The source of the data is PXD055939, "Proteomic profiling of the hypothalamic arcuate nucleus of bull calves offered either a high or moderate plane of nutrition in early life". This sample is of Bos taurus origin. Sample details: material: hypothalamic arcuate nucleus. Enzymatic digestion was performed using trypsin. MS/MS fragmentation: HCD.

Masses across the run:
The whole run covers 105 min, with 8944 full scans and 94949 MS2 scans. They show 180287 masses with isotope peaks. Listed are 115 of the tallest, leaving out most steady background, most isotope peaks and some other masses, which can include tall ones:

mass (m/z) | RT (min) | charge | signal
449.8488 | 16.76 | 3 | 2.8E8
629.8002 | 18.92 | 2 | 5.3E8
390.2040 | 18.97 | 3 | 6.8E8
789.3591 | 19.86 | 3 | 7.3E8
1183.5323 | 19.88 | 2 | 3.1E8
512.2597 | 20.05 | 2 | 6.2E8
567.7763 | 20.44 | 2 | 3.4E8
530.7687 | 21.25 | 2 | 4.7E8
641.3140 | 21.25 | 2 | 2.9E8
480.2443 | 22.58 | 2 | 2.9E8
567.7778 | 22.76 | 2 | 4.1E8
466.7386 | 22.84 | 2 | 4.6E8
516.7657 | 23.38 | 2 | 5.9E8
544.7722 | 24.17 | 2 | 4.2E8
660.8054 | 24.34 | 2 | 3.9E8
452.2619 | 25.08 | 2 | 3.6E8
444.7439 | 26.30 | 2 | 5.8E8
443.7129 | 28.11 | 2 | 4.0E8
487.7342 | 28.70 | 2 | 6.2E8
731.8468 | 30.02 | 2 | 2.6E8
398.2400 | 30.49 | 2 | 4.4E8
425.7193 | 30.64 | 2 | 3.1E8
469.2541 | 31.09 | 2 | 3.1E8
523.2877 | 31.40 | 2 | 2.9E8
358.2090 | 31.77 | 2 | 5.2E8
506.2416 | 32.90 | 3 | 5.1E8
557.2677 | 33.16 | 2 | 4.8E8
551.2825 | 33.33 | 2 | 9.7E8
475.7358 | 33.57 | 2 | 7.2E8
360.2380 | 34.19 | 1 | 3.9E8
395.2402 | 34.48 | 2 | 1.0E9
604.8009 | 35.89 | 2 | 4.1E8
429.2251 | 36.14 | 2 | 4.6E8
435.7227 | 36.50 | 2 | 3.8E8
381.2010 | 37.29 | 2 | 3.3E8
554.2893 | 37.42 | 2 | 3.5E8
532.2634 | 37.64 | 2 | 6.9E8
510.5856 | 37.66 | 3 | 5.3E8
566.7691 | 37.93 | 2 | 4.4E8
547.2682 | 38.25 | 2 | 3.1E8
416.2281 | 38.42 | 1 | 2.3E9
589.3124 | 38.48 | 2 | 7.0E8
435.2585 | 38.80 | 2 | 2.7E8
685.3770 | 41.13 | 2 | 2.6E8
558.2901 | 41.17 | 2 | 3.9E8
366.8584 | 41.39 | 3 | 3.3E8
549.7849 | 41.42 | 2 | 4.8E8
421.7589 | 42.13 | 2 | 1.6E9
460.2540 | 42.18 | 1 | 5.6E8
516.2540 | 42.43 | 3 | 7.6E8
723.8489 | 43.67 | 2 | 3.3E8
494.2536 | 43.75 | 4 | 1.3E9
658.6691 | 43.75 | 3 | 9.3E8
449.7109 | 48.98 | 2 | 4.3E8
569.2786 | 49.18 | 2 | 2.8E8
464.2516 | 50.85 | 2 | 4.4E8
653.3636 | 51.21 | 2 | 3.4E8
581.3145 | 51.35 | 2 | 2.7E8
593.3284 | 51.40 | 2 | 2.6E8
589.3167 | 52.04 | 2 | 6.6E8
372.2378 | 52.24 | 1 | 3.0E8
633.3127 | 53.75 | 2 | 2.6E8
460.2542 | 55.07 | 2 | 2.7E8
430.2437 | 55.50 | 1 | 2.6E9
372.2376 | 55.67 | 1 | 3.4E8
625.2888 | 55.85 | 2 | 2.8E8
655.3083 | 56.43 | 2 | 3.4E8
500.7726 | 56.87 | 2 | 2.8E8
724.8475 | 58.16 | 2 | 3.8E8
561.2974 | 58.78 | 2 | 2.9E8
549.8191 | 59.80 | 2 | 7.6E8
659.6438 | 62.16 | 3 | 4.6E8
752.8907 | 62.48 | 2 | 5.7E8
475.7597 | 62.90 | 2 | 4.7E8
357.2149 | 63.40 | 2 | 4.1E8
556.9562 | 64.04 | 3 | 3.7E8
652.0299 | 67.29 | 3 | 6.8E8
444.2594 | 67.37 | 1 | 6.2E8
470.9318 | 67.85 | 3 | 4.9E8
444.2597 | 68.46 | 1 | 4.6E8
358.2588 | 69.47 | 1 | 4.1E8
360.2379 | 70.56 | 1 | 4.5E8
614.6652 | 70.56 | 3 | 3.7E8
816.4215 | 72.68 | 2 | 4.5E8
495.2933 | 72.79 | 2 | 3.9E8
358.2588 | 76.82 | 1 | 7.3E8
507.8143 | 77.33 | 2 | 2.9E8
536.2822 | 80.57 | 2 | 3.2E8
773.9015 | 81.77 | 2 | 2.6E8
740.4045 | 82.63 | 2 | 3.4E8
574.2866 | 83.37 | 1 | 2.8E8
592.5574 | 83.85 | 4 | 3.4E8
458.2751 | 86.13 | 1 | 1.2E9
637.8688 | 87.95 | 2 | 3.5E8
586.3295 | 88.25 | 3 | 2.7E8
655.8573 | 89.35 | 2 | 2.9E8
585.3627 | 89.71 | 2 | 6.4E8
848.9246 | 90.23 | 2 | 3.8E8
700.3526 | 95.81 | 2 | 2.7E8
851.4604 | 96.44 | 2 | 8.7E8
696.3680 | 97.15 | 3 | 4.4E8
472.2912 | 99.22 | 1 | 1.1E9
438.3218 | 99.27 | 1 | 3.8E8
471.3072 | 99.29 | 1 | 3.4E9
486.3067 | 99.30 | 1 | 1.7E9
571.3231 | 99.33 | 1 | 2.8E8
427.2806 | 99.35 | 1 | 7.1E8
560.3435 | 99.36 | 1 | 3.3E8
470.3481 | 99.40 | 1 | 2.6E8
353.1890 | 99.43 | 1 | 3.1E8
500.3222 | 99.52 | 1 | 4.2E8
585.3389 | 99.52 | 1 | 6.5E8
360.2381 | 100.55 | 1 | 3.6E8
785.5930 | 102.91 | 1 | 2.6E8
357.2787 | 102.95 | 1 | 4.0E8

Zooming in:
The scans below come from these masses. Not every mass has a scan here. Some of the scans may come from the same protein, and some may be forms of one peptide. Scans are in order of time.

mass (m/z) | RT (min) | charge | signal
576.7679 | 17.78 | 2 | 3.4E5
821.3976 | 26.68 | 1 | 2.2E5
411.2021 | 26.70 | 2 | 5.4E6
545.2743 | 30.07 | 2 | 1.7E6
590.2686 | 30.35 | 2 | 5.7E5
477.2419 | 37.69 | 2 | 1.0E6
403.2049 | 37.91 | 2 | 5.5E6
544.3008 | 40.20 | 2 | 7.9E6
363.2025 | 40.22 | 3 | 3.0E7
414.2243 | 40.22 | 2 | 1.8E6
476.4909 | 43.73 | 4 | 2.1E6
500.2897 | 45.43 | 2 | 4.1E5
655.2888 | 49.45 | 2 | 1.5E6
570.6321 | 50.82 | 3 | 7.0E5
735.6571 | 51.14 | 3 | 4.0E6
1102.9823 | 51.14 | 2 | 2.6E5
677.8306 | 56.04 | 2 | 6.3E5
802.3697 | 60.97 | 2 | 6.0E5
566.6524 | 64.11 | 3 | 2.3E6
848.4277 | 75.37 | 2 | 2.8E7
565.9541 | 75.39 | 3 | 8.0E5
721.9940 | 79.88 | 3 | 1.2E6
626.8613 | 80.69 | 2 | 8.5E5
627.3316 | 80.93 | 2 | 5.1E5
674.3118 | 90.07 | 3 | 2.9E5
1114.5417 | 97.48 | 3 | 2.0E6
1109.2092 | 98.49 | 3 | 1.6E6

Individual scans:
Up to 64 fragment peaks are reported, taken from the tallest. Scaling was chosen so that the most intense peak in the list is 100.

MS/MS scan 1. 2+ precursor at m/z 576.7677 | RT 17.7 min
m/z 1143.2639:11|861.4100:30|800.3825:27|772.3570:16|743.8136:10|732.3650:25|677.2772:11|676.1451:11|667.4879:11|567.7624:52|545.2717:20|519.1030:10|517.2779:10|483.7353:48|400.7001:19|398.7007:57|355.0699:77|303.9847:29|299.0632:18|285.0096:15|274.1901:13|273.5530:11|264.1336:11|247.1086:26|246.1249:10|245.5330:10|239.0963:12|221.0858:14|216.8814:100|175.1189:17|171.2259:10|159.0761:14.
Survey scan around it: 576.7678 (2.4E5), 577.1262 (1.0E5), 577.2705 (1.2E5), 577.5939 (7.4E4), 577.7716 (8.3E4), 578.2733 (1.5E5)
Fragment matches: 175.12 -> y1, 274.19 -> y2, 517.28 -> y4, 732.37 -> y6, 861.41 -> y7, 264.13 -> a2, 567.76 -> prec-H2O++
Best candidate: QYESQNEVR
ID confidence: 99%
Not ruled out: none
From: Intraflagellar transport protein 140 homolog (IFT140, E1B860)

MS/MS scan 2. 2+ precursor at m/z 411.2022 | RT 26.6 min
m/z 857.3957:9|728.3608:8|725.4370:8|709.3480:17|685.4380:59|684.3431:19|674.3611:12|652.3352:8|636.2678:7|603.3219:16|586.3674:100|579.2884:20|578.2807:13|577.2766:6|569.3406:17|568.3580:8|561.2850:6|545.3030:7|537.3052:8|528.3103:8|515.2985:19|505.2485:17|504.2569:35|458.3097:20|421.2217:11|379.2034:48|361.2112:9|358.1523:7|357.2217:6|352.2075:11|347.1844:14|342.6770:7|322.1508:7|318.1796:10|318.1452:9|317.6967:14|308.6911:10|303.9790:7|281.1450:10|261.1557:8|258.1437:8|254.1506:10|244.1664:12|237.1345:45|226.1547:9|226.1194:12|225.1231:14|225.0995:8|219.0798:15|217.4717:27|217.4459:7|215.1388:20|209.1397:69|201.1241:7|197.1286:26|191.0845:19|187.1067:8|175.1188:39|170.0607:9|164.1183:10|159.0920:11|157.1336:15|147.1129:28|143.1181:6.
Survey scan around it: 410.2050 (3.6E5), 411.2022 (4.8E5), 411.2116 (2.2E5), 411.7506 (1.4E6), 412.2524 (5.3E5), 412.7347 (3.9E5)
Fragment matches: 147.11 -> y1, 261.16 -> y2, 318.18 -> y3, 504.26 -> y4, 603.32 -> y5, 674.36 -> y6, 219.08 -> b2, 318.15 -> b3, 254.15 -> b3-CH4SO, 191.08 -> a2, 379.20 -> prec-CH4SO++, 159.09 -> Imm-W
Best candidate: M[Oxidation]AVWGNK
ID confidence: 99%
Not ruled out: none
From: Glutathione S-transferase (LOC783879, F6QEM8)

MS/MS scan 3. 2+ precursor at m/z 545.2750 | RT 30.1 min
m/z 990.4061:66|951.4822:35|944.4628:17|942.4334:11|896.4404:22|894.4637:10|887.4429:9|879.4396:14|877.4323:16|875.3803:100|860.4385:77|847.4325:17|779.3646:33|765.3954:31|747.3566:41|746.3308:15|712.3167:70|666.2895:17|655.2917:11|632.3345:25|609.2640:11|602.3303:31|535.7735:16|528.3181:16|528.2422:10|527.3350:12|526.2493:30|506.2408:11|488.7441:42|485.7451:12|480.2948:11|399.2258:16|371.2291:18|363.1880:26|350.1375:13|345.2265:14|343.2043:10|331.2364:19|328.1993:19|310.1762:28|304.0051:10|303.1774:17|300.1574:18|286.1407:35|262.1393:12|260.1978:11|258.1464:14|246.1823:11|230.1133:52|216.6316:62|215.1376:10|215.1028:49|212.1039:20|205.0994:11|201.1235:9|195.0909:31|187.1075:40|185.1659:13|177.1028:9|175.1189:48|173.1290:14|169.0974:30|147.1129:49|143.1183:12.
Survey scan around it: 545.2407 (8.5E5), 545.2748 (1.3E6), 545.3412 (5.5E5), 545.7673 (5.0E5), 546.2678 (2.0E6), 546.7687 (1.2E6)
Fragment matches: 147.11 -> y1, 260.20 -> y2, 632.33 -> y5, 747.36 -> y6, 860.44 -> y7, 230.11 -> b2, 343.20 -> b3, 485.75 -> y8-H2O++, 212.10 -> b2-H2O
Best candidate: TQLDEENLK
ID confidence: 99%
Not ruled out: none
From: Serine/threonine-protein kinase SIK3 (SIK3, F1MXE2)
Further peaks fit a co-eluting peptide: VDYGEYTDK/2 at m/z 545.24, with 215.10 -> b2, 262.14 -> y2, 363.19 -> y3, 526.25 -> y4, 655.29 -> y5, 712.32 -> y6, 875.38 -> y7, 990.41 -> y8

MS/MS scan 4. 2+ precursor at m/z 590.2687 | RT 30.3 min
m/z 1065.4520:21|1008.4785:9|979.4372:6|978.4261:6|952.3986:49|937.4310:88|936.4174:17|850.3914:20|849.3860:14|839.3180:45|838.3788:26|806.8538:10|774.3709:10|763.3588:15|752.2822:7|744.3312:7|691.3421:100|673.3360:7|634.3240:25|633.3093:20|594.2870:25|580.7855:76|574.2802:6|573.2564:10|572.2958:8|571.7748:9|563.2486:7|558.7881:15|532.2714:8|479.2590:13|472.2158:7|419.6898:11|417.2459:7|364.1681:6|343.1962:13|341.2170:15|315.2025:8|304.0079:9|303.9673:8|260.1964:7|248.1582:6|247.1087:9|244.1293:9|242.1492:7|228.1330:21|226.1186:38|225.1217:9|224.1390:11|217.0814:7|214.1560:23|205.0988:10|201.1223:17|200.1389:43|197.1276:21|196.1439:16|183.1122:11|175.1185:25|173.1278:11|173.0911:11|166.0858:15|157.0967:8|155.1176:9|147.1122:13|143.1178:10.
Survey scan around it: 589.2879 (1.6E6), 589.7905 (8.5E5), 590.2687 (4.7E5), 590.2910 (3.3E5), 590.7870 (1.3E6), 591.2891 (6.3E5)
Fragment matches: 147.11 -> y1, 752.28 -> y6, 839.32 -> y7, 952.40 -> y8, 228.13 -> b2, 341.22 -> b3, 244.13 -> y2-H2O, 200.14 -> a2
Best candidate: NLLSC[Carbamidomethyl]ENSDK
ID confidence: 90%
Not ruled out: none
From: Glutamate decarboxylase 1 (GAD1, Q0VCA1)
Further peaks fit a co-eluting peptide: QLSSETDLER/2 at m/z 589.29, with 175.12 -> y1, 242.15 -> b2, 417.25 -> y3, 532.27 -> y4, 849.39 -> y7, 936.42 -> y8

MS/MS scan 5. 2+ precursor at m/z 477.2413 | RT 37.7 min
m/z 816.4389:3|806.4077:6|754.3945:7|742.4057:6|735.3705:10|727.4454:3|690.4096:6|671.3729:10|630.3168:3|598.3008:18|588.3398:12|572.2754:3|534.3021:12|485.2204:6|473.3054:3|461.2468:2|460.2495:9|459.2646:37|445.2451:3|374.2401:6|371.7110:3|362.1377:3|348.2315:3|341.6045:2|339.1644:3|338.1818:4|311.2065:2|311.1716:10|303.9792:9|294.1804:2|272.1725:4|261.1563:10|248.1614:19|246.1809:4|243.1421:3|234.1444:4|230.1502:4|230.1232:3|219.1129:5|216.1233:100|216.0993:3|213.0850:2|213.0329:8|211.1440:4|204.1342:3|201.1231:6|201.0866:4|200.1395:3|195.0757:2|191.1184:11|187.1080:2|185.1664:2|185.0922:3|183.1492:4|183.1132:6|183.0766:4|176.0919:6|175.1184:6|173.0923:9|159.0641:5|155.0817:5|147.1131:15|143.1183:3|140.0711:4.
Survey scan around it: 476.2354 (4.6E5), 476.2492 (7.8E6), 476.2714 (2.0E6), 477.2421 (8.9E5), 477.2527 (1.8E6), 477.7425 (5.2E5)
Fragment matches: 147.11 -> y1, 204.13 -> y2, 261.16 -> y3, 374.24 -> y4, 473.31 -> y5, 588.34 -> y6, 735.37 -> y7, 806.41 -> y8, 219.11 -> b2, 187.11 -> y2-NH3, 671.37 -> y7-CH4SO, 742.41 -> y8-CH4SO, 191.12 -> a2, 445.25 -> prec-CH4SO++
Best candidate: FAM[Oxidation]DVIGGK
ID confidence: 99%
Not ruled out: none
From: Tyrosine-protein phosphatase non-receptor type 23 (PTPN23, E1BIU7)

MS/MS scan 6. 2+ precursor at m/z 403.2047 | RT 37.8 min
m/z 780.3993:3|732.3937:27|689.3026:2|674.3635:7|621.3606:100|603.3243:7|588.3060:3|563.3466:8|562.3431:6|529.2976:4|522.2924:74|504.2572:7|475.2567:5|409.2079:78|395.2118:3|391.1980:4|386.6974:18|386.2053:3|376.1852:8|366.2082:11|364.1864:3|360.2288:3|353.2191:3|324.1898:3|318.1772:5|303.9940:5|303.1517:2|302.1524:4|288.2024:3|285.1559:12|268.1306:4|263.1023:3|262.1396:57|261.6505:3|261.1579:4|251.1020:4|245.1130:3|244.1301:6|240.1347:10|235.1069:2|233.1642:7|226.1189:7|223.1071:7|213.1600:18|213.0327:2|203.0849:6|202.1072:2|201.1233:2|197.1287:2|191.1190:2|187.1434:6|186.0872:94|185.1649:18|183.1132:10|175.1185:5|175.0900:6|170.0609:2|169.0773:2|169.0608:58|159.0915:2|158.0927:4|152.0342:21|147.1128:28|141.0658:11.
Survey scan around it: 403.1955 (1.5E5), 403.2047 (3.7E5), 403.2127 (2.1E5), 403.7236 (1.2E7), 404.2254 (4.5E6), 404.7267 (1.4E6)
Compared with scan 2, this peptide measures about 16.00 Da lighter. The peaks in common include scan 2's y1, y2, y3, y4, y5 and y6. Moved by the same mass: scan 2's b2 to 203.08, b3 to 302.15.
Fragment matches: 147.11 -> y1, 261.16 -> y2, 318.18 -> y3, 504.26 -> y4, 603.32 -> y5, 674.36 -> y6, 203.08 -> b2, 302.15 -> b3, 244.13 -> y2-NH3, 175.09 -> a2, 159.09 -> Imm-W
Best candidate: MAVWGNK
ID confidence: 90%
Not ruled out: none
From: Glutathione S-transferase (LOC783879, F6QEM8)
Further peaks fit a co-eluting peptide: GQVLFDK/2 at m/z 403.72, with 186.09 -> b2, 262.14 -> y2, 285.16 -> b3, 409.21 -> y3, 522.29 -> y4, 621.36 -> y5

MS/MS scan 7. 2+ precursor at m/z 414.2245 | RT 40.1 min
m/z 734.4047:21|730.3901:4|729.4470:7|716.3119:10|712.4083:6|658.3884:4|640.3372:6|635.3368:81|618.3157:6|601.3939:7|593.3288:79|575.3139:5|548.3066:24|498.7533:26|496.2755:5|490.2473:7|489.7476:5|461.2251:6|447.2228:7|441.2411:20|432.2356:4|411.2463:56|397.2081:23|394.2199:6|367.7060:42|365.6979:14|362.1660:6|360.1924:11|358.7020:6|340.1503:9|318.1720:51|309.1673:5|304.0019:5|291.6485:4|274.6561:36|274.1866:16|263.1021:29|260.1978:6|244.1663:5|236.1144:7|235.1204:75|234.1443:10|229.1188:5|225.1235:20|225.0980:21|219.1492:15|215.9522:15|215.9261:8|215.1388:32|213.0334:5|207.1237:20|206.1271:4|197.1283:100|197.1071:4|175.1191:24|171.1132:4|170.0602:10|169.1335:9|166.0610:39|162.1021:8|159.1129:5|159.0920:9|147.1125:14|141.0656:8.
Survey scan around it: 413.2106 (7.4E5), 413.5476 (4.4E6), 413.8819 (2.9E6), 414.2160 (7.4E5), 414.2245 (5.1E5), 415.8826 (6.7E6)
Fragment matches: 147.11 -> y1, 234.14 -> y2, 397.21 -> y3, 496.28 -> y4, 593.33 -> y5, 730.39 -> y6, 365.70 -> y6++, 235.12 -> b2, 575.31 -> y5-H2O, 207.12 -> a2, 360.19 -> int(PVY), 447.22 -> int(PVYS)
Best candidate: PHPVYSK
ID confidence: 99%
Not ruled out: none
From: Glutathione S-transferase (LOC783879, F6QEM8)

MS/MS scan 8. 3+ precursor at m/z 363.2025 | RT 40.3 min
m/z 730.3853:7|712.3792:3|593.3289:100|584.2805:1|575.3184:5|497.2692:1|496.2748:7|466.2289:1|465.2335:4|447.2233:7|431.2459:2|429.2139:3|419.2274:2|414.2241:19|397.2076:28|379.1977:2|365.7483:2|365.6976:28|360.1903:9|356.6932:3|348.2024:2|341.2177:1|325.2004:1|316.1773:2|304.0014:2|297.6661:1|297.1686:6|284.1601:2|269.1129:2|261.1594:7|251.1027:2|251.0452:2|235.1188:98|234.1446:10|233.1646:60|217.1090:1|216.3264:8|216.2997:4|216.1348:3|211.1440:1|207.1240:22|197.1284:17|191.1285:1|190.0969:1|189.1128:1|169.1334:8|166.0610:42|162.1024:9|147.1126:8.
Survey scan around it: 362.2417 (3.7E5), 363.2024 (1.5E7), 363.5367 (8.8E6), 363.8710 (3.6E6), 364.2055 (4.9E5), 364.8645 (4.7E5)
Against scan 7, this peptide measures about 260.15 Da heavier. The two peak together, so the shorter may have broken off the longer in the ion source. Recurring here: that scan's y1, y2, y3, y4, y5, y6 and y6++.
Fragment matches: 147.11 -> y1, 234.14 -> y2, 397.21 -> y3, 496.27 -> y4, 593.33 -> y5, 297.17 -> y5++, 730.39 -> y6, 365.70 -> y6++, 414.22 -> y7++, 261.16 -> b2, 216.13 -> y2-H2O, 379.20 -> y3-H2O, 575.32 -> y5-H2O, 712.38 -> y6-H2O, 356.69 -> y6-H2O++, 233.16 -> a2, 169.13 -> int(PV-CO), 197.13 -> int(PV), 207.12 -> int(PH-CO), 211.14 -> int(LP), 235.12 -> int(PH), 251.10 -> int(YS), 348.20 -> int(LPH), 360.19 -> int(PVY), 447.22 -> int(PVYS)
Best candidate: FLPHPVYSK
ID confidence: 99%
Not ruled out: none
From: Glutathione S-transferase (LOC783879, F6QEM8)

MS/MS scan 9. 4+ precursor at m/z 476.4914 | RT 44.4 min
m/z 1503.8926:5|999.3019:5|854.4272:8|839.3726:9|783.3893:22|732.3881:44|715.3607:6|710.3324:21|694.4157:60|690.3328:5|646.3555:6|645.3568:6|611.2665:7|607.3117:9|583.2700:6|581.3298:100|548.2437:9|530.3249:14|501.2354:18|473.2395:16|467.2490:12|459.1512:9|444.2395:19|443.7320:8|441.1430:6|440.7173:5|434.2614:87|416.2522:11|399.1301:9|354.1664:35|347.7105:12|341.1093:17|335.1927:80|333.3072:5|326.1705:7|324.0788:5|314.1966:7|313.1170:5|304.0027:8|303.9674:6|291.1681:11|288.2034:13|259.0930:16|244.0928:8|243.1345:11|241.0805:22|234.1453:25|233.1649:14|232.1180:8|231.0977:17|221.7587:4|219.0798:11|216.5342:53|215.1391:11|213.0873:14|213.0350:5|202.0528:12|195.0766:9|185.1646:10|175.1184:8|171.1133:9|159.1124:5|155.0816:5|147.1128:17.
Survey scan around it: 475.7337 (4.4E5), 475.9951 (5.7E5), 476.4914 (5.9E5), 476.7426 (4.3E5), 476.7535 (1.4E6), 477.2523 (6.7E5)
Fragment matches: 147.11 -> y1, 234.15 -> y2, 335.19 -> y3, 434.26 -> y4, 215.14 -> b2, 416.25 -> y4-H2O
Best candidate: LTGSWGPWRQENGVTSK
ID confidence: 75%
Not ruled out: none

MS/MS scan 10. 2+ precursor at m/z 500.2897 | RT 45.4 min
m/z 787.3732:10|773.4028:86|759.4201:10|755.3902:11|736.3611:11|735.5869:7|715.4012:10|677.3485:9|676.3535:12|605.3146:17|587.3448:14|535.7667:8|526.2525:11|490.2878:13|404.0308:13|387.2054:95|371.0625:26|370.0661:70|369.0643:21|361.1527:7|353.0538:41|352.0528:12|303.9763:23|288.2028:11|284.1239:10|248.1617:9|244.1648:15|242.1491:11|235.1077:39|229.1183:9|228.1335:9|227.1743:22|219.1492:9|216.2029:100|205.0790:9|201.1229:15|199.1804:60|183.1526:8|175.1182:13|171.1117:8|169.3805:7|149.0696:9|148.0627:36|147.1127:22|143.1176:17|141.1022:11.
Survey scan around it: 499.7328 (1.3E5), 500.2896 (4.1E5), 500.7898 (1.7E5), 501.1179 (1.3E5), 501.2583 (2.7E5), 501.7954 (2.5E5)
Fragment matches: 147.11 -> y1, 248.16 -> y2, 490.29 -> y4, 605.31 -> y5, 676.35 -> y6, 773.40 -> y7, 387.21 -> y7++, 227.17 -> b2, 755.39 -> y7-H2O, 199.18 -> a2, 284.12 -> int(PAD), 526.25 -> int(PADLE)
Best candidate: IIPADLETK
ID confidence: 99%
Not ruled out: none
From: Glutamate decarboxylase 1 (GAD1, Q0VCA1)

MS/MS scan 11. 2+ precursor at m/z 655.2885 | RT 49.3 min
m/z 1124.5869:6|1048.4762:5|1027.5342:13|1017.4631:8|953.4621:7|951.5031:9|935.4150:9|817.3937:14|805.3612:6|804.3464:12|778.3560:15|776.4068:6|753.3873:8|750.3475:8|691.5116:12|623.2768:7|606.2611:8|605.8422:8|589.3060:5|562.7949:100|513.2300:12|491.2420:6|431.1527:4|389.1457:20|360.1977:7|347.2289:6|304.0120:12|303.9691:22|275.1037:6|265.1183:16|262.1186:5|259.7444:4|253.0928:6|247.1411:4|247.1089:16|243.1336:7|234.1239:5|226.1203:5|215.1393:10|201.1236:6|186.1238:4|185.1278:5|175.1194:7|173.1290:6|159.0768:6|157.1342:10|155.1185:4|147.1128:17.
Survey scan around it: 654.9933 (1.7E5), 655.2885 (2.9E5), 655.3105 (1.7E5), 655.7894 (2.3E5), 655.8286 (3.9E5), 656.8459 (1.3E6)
Fragment matches: none
Best candidate: unidentified

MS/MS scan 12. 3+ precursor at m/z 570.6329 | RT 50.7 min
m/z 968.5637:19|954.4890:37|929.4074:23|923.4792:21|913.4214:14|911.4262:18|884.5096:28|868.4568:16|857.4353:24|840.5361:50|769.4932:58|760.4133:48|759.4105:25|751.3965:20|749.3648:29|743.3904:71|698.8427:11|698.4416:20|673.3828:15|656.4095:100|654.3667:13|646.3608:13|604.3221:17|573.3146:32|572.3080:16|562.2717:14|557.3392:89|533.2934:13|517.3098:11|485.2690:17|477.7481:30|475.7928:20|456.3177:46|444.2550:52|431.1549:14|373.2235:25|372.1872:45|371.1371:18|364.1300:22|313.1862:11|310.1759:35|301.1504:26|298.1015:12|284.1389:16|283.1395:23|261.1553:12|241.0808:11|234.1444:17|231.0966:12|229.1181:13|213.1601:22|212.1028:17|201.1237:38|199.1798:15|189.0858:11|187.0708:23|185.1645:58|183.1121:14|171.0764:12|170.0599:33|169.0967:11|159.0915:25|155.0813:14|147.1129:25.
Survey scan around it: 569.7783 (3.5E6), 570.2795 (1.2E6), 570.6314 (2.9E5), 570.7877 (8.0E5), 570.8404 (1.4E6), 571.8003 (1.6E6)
Fragment matches: 517.31 -> y5, 654.37 -> y6, 868.46 -> y8, 698.84 -> y14++, 749.36 -> y15++, 213.16 -> b2, 485.27 -> b6, 185.16 -> a2
Best candidate: LVTGGGEEVDVHSLAAR
ID confidence: 90%
Not ruled out: none
From: Nucleoredoxin (NXN, A6QLU8)
Further peaks fit a co-eluting peptide: ATQALVLAPTR/2 at m/z 570.84, with 301.15 -> b3, 372.19 -> b4, 444.26 -> y4, 557.34 -> y5, 656.41 -> y6, 769.49 -> y7

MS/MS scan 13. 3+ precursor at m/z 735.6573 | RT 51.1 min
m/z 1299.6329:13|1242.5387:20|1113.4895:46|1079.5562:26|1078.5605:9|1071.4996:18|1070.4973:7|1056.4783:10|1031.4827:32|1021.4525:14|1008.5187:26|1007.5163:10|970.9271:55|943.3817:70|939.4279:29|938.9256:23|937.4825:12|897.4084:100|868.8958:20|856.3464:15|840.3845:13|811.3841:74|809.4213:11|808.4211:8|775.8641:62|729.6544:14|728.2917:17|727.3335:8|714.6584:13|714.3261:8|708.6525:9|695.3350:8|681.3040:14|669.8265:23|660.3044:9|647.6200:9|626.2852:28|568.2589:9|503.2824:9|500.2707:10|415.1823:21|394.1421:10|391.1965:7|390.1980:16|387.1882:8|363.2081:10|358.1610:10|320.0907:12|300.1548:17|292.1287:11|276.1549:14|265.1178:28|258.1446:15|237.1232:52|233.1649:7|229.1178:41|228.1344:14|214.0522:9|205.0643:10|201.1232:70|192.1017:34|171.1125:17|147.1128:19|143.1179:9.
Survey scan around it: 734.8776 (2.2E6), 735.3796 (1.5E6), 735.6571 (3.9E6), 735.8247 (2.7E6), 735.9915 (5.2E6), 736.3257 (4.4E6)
Fragment matches: 147.11 -> y1, 276.15 -> y2, 390.20 -> y3, 503.28 -> y4, 669.83 -> y10++, 727.33 -> y11++, 775.86 -> y12++, 811.38 -> y13++, 868.90 -> y14++, 897.41 -> y15++, 970.93 -> y16++, 647.62 -> y16+++, 1021.45 -> y17++, 681.30 -> y17+++, 265.12 -> b2, 258.14 -> y2-H2O, 938.93 -> y16-CH4SO++, 394.14 -> b3-H2O, 237.12 -> a2, 714.33 -> prec-CH4SO+++, 729.65 -> prec-H2O+++, 320.09 -> int(M[Oxidation]GD), 714.66 -> prec-CH4SO+++ isotope, 939.43 -> y16-CH4SO++ isotope
Best candidate: YTM[Oxidation]GDAPDYDRSQWLNEK
ID confidence: 99%
Not ruled out: none
From: Glutathione S-transferase (LOC783879, F6QEM8)
Further peaks fit a co-eluting peptide: DLEGLSQC[Carbamidomethyl]YEEK/2 at m/z 735.82, with 229.12 -> b2, 358.16 -> b3, 415.18 -> b4, 568.26 -> y4, 728.29 -> y5, 856.35 -> y6, 943.38 -> y7, 1113.49 -> y9, 1242.54 -> y10

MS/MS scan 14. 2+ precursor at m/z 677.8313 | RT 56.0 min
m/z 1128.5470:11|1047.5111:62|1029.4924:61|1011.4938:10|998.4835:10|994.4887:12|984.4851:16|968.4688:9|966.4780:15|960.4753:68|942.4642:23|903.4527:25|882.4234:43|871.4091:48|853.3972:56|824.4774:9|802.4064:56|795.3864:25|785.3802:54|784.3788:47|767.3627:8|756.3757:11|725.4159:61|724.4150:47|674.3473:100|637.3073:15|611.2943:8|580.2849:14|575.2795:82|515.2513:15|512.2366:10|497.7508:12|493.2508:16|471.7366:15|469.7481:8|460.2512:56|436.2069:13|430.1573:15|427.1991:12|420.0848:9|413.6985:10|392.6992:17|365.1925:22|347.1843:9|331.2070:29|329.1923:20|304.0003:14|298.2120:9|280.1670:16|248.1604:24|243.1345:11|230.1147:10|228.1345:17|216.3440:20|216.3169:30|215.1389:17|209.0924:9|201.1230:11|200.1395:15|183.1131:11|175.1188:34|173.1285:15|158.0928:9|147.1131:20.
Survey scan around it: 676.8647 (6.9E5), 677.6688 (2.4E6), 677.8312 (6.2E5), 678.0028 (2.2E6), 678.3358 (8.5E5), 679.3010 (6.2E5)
Fragment matches: 147.11 -> y1, 795.39 -> y7, 882.42 -> y8, 1029.49 -> y9, 515.25 -> y9++, 1128.55 -> y10, 1011.49 -> y9-H2O, 209.09 -> b2-H2O
Best candidate: EPVFSAEEGYVK
ID confidence: 90%
Not ruled out: none
From: EMAP like 1 (EML1, A0AAA9U1F9)
Further peaks fit a co-eluting peptide: NLHQSGFSLSGTQVDEGVR/3 at m/z 677.67, with 175.12 -> y1, 228.13 -> b2, 331.21 -> y3, 365.19 -> b3, 460.25 -> y4, 493.25 -> b4, 575.28 -> y5, 580.28 -> b5, 637.31 -> b6, 674.35 -> y6, 784.38 -> b7, 802.41 -> y7, 871.41 -> b8, 903.45 -> y8, 960.48 -> y9, 1047.51 -> y10

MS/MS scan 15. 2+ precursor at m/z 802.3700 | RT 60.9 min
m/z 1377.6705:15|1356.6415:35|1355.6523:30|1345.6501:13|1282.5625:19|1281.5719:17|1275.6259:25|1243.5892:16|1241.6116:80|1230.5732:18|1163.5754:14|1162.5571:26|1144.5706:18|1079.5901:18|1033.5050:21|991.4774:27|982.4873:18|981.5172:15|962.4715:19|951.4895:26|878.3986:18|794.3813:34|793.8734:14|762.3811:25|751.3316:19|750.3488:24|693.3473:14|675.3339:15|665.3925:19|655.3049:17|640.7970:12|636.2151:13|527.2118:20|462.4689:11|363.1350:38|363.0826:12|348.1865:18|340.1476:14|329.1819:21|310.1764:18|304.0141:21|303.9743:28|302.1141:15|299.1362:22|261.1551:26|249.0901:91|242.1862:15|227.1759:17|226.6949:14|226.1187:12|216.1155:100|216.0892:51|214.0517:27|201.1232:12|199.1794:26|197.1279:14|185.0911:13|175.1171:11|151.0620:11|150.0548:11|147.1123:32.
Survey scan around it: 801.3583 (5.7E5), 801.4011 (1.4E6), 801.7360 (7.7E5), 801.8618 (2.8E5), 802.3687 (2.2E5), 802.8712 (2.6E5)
Fragment matches: 147.11 -> y1, 310.18 -> y2, 665.39 -> y5, 1144.57 -> y9, 1241.61 -> y10, 1355.65 -> y11, 249.09 -> b2, 363.14 -> b3, 185.09 -> b2-CH4SO, 299.14 -> b3-CH4SO, 1230.57 -> b11-CH4SO
Best candidate: TM[Oxidation]NPYSNDILEYK
ID confidence: 99%
Not ruled out: none
From: Centrosomal protein of 41 kDa (CEP41, F1MUG2)

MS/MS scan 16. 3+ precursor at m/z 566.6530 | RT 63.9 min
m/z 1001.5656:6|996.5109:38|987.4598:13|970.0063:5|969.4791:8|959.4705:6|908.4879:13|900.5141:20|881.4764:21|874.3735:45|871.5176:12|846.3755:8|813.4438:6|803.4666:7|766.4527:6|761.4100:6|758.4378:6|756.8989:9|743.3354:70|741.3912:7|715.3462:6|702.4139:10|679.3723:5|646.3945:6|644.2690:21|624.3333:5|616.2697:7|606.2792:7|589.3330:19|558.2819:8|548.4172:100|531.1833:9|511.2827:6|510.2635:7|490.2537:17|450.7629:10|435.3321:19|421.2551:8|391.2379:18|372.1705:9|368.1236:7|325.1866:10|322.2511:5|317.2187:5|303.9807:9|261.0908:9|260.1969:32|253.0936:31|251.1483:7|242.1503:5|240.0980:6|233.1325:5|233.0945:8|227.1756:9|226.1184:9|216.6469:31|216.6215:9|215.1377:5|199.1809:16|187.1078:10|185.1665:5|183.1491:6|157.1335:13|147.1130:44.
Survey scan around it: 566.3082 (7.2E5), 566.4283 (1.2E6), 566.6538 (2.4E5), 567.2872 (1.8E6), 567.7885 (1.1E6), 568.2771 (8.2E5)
Fragment matches: none
Best candidate: none found

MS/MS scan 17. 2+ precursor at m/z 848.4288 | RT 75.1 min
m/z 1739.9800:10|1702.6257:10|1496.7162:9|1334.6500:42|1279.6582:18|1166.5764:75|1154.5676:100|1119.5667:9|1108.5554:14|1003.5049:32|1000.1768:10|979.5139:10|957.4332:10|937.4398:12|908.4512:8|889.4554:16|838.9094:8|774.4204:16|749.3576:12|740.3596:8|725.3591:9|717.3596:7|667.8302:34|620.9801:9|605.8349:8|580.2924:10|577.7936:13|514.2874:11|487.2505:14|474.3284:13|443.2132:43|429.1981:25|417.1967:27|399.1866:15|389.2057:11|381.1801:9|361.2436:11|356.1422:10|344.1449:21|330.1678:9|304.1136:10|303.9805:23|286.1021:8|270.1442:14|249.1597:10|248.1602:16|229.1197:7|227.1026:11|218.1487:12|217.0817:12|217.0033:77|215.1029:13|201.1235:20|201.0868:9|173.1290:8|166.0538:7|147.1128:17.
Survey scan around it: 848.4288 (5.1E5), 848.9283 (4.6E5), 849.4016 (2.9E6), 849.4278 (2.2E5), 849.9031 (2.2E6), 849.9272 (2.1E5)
Fragment matches: 147.11 -> y1, 248.16 -> y2, 361.24 -> y3, 474.33 -> y4, 889.46 -> y8, 1003.50 -> y9, 1166.58 -> y10, 1279.66 -> y11, 201.12 -> b2, 417.20 -> b4, 270.14 -> b3-H2O, 399.19 -> b4-H2O, 173.13 -> a2, 389.21 -> a4, 286.10 -> int(SSE-H2O), 304.11 -> int(SSE), 330.17 -> int(SEI)
Best candidate: ISSEIYNDANDLLTK
ID confidence: 99%
Not ruled out: none
From: Complement component 8, alpha polypeptide (C8A, Q2KIH5)

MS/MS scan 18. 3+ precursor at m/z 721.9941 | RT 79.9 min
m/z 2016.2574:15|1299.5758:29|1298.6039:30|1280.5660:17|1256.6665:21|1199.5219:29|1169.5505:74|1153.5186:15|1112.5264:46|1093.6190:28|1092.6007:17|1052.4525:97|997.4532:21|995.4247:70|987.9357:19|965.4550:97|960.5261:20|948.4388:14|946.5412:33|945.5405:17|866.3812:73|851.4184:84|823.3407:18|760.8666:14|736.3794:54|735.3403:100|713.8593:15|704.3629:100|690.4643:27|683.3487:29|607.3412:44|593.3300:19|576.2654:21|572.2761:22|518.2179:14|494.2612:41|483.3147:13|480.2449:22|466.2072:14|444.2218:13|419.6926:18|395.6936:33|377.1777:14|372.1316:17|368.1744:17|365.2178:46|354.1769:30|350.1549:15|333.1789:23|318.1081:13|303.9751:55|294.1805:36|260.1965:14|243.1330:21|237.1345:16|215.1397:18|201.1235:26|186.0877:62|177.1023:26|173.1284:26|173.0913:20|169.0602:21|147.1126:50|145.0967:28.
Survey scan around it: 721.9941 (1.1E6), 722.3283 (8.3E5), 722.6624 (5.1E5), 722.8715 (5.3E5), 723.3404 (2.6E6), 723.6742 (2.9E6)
Fragment matches: 147.11 -> y1, 294.18 -> y2, 365.22 -> y3, 494.26 -> y4, 607.34 -> y5, 736.38 -> y6, 851.42 -> y7, 965.46 -> y8, 1112.53 -> y9, 1169.55 -> y10, 1298.60 -> y11, 173.09 -> b2, 444.22 -> b4, 572.28 -> b5, 735.34 -> b6, 368.17 -> b6++, 866.38 -> b7, 995.42 -> b8, 1052.45 -> b9, 1199.52 -> b10, 948.44 -> y8-NH3, 576.27 -> y10-H2O++, 1280.57 -> y11-H2O, 987.94 -> y16-NH3++, 518.22 -> b9-NH3++, 145.10 -> a2, 215.14 -> int(EL-CO), 243.13 -> int(EL)
Best candidate: TADRQYMEGFNDELEAFK
ID confidence: 99%
Not ruled out: none
From: Hsp90 co-chaperone Cdc37 (CDC37, Q5EAC6)

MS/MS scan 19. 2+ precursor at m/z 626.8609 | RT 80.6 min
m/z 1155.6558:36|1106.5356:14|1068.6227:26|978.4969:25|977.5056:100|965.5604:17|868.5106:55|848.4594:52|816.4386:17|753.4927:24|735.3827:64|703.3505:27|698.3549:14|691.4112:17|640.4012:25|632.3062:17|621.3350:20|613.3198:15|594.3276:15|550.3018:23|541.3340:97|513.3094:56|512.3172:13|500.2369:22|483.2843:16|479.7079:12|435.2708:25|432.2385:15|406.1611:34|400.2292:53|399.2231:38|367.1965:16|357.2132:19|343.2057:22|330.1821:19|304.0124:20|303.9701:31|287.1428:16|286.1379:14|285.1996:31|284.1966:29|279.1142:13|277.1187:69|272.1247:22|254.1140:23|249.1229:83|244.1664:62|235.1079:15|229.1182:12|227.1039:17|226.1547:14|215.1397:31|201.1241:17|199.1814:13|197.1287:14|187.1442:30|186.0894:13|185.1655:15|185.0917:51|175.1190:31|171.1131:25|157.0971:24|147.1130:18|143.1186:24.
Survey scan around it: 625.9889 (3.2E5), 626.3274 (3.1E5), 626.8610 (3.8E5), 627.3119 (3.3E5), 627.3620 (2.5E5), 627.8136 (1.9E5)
Fragment matches: 147.11 -> y1, 244.17 -> y2, 541.33 -> y5, 640.40 -> y6, 753.49 -> y7, 868.51 -> y8, 1068.62 -> y10, 1155.66 -> y11, 185.09 -> b2, 272.12 -> b3, 500.24 -> b5, 613.32 -> b6, 226.15 -> y2-H2O, 254.11 -> b3-H2O, 367.20 -> b4-H2O, 157.10 -> a2
Best candidate: PSSLDLVPSLPK
ID confidence: 99%
Not ruled out: none
From: Synaptopodin (SYNPO, E1BA93)

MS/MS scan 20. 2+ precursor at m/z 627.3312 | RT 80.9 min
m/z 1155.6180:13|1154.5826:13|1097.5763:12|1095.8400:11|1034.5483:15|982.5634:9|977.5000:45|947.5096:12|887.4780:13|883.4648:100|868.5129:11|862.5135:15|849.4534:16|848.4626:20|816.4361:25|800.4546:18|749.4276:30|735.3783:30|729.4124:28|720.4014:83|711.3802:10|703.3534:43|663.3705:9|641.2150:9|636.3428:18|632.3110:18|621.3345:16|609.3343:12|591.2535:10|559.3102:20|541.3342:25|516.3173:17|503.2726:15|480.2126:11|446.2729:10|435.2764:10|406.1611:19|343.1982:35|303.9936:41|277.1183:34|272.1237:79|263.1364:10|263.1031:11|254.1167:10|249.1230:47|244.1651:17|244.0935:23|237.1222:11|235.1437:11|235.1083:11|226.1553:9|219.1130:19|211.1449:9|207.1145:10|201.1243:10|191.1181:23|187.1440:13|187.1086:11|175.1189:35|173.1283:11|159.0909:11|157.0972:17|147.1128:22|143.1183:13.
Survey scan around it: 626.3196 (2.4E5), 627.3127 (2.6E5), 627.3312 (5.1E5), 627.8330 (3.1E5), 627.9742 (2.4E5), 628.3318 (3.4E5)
Fragment matches: 175.12 -> y1, 516.32 -> y4, 720.40 -> y6, 883.46 -> y7, 1154.58 -> y10, 157.10 -> b2, 272.12 -> b3, 254.12 -> b3-H2O
Best candidate: VGDVYGFLVER
ID confidence: 99%
Not ruled out: none
From: Intraflagellar transport protein 140 homolog (IFT140, E1B860)
Further peaks fit a co-eluting peptide: FEELNADLFR/2 at m/z 627.31, with 277.12 -> b2, 406.16 -> b3, 621.33 -> y5, 735.38 -> y6, 848.46 -> y7, 977.50 -> y8

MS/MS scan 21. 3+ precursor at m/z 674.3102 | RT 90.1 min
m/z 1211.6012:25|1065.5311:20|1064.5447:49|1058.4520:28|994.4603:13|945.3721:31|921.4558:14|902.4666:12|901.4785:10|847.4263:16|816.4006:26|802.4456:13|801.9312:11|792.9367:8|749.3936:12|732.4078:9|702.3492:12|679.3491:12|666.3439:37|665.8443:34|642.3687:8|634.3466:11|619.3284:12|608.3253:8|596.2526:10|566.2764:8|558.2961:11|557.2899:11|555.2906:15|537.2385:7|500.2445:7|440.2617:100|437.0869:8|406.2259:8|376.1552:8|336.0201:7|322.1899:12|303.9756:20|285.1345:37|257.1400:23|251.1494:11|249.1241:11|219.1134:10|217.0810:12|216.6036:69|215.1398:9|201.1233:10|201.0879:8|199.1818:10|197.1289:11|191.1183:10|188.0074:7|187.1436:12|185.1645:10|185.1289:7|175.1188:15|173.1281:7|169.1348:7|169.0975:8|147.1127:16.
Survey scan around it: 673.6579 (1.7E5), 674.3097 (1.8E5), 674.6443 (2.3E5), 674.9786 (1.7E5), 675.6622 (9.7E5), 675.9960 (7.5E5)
Fragment matches: 175.12 -> y1, 440.26 -> y4, 555.29 -> y5, 702.35 -> y6, 816.40 -> y7, 945.37 -> b9, 1058.45 -> b10
Best candidate: SGEHGQSFDLFNFDPAPR
ID confidence: 90%
Not ruled out: none
From: Protein prune homolog 2 (PRUNE2, A0AAA9TXJ2)

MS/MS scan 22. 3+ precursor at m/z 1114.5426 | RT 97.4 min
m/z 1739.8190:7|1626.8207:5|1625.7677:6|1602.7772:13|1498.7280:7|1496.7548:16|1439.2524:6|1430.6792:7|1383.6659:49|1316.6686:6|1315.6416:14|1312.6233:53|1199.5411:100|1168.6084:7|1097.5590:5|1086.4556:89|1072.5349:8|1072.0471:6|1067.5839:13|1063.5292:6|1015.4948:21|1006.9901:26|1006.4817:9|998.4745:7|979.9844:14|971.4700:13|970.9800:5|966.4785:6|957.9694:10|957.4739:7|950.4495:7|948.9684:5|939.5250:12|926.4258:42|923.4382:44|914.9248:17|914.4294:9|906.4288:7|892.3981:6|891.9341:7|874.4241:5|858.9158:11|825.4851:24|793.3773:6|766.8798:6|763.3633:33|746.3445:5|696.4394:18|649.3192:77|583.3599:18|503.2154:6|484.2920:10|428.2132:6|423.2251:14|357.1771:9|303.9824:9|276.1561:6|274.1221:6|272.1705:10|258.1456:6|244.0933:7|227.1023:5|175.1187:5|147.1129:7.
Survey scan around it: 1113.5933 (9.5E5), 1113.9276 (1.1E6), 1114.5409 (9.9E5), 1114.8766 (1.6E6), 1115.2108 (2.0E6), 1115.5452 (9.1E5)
Fragment matches: 147.11 -> y1, 276.16 -> y2, 423.23 -> y3, 649.32 -> y5, 763.36 -> y6, 926.43 -> y7, 1086.46 -> y8, 1199.54 -> y9, 1312.62 -> y10, 1383.67 -> y11, 1496.75 -> y12, 1739.82 -> y14, 484.29 -> b4, 583.36 -> b5, 696.44 -> b6, 825.49 -> b7, 939.53 -> b8, 1067.58 -> b9, 1430.68 -> b12, 1602.78 -> b14, 858.92 -> b15++, 923.44 -> b16++, 979.98 -> b17++, 1015.49 -> b18++, 1072.05 -> b19++, 258.15 -> y2-H2O, 746.34 -> y6-NH3, 793.38 -> b14-NH3++, 914.43 -> b16-H2O++, 914.92 -> b16-NH3++, 970.98 -> b17-H2O++, 971.47 -> b17-NH3++, 1006.48 -> b18-H2O++, 1006.99 -> b18-NH3++, 1063.53 -> b19-NH3++, 227.10 -> int(PE), 244.09 -> int(EN), 274.12 -> int(LC[Carbamidomethyl]), 357.18 -> int(LEN), 428.21 -> int(ANEL), 503.22 -> int(PEFE)
Best candidate: IRVDVLENQTM[Oxidation]DTANELAILC[Carbamidomethyl]YNPEFEK
ID confidence: 99%
Not ruled out: none
From: Glutathione S-transferase (LOC783879, F6QEM8)

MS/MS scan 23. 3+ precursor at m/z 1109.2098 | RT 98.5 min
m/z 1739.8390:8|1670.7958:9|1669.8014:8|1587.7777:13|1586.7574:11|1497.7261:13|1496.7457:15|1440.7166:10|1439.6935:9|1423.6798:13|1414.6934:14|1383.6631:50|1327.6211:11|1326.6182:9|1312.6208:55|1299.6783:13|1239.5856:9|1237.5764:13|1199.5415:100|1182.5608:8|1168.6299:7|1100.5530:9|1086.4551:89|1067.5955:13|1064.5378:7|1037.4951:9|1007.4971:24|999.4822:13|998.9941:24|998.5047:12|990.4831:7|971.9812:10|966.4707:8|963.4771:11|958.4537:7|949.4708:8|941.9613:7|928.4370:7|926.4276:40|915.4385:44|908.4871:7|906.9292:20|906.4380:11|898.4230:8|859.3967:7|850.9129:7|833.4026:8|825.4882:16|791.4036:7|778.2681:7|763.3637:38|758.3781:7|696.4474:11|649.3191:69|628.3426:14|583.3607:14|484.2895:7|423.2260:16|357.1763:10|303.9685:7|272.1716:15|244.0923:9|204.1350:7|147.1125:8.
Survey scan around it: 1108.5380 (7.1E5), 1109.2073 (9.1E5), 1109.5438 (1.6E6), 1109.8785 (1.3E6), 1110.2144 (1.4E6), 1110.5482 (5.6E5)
Relative to scan 22, the neutral mass is about 16.00 Da lighter. Recurring here: that scan's y6, y7, y8, y9, y10, y11, y12 and y14. Shifted by that mass, divided by the ion's charge: that scan's b12 to 1414.69, b14 to 1586.76, b15++ to 850.91, b16++ to 915.44, b17++ to 971.98.
Fragment matches: 147.11 -> y1, 423.23 -> y3, 649.32 -> y5, 763.36 -> y6, 926.43 -> y7, 1086.46 -> y8, 1199.54 -> y9, 1312.62 -> y10, 1383.66 -> y11, 1496.75 -> y12, 1739.84 -> y14, 484.29 -> b4, 583.36 -> b5, 696.45 -> b6, 825.49 -> b7, 1067.60 -> b9, 1168.63 -> b10, 1299.68 -> b11, 1414.69 -> b12, 758.38 -> b13++, 1586.76 -> b14, 850.91 -> b15++, 915.44 -> b16++, 971.98 -> b17++, 1007.50 -> b18++, 1497.73 -> b13-H2O, 906.44 -> b16-H2O++, 906.93 -> b16-NH3++, 963.48 -> b17-NH3++, 998.50 -> b18-H2O++, 998.99 -> b18-NH3++, 244.09 -> int(EN), 357.18 -> int(LEN)
Best candidate: IRVDVLENQTMDTANELAILC[Carbamidomethyl]YNPEFEK
ID confidence: 99%
Not ruled out: none
From: Glutathione S-transferase (LOC783879, F6QEM8)
Further peaks fit a co-eluting peptide: EM[Oxidation]EENFSVEAANYQDTIGR/2 at m/z 1109.98, with 966.47 -> y8, 1037.50 -> y9, 1237.58 -> y11, 1423.68 -> y13

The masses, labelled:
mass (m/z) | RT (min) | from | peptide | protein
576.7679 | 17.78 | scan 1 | QYESQNEVR | IFT140
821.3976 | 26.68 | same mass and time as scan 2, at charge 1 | M[Oxidation]AVWGNK | Glutathione S-transferase (F6QEM8)
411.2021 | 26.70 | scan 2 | M[Oxidation]AVWGNK | Glutathione S-transferase (F6QEM8)
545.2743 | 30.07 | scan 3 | TQLDEENLK | SIK3
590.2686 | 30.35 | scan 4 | NLLSC[Carbamidomethyl]ENSDK | GAD1
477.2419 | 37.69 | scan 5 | FAM[Oxidation]DVIGGK | PTPN23
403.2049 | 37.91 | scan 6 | MAVWGNK | Glutathione S-transferase (F6QEM8)
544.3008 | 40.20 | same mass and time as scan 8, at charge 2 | FLPHPVYSK | Glutathione S-transferase (F6QEM8)
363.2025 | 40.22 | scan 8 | FLPHPVYSK | Glutathione S-transferase (F6QEM8)
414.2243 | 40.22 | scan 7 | PHPVYSK | Glutathione S-transferase (F6QEM8)
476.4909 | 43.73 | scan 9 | LTGSWGPWRQENGVTSK (uncertain) | -
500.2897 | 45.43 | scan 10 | IIPADLETK | GAD1
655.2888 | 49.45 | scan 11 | not assigned | -
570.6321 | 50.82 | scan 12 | LVTGGGEEVDVHSLAAR | NXN
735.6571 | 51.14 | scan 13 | YTM[Oxidation]GDAPDYDRSQWLNEK | Glutathione S-transferase (F6QEM8)
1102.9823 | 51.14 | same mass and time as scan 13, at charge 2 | YTM[Oxidation]GDAPDYDRSQWLNEK | Glutathione S-transferase (F6QEM8)
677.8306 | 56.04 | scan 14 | EPVFSAEEGYVK | EML1
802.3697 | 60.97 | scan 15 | TM[Oxidation]NPYSNDILEYK | CEP41
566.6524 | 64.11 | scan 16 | not assigned | -
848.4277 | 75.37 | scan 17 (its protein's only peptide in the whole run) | ISSEIYNDANDLLTK | C8A (rests on one peptide)
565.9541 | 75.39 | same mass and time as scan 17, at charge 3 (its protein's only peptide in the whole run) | ISSEIYNDANDLLTK | C8A (rests on one peptide)
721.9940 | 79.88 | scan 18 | TADRQYMEGFNDELEAFK | CDC37
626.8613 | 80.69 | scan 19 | PSSLDLVPSLPK | SYNPO
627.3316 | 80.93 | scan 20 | VGDVYGFLVER | IFT140
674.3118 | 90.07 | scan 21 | SGEHGQSFDLFNFDPAPR | PRUNE2
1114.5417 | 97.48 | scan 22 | IRVDVLENQTM[Oxidation]DTANELAILC[Carbamidomethyl]YNPEFEK | Glutathione S-transferase (F6QEM8)
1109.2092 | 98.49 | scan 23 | IRVDVLENQTMDTANELAILC[Carbamidomethyl]YNPEFEK | Glutathione S-transferase (F6QEM8)

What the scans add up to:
- Scans 1 and 20: 2 peptides of Intraflagellar transport protein 140 homolog (IFT140, E1B860). These scans cover residues 1014-1022 and 1370-1380 of its 1457 residues.
- Scans 2, 6, 7, 8, 13, 22 and 23: 5 peptides of Glutathione S-transferase (LOC783879, F6QEM8). These scans cover residues 58-75, 120-147 and 228-243 of its 243 residues.
- Scans 4 and 10: 2 peptides of Glutamate decarboxylase 1 (GAD1, Q0VCA1). These scans cover residues 75-84 and 319-327 of its 594 residues.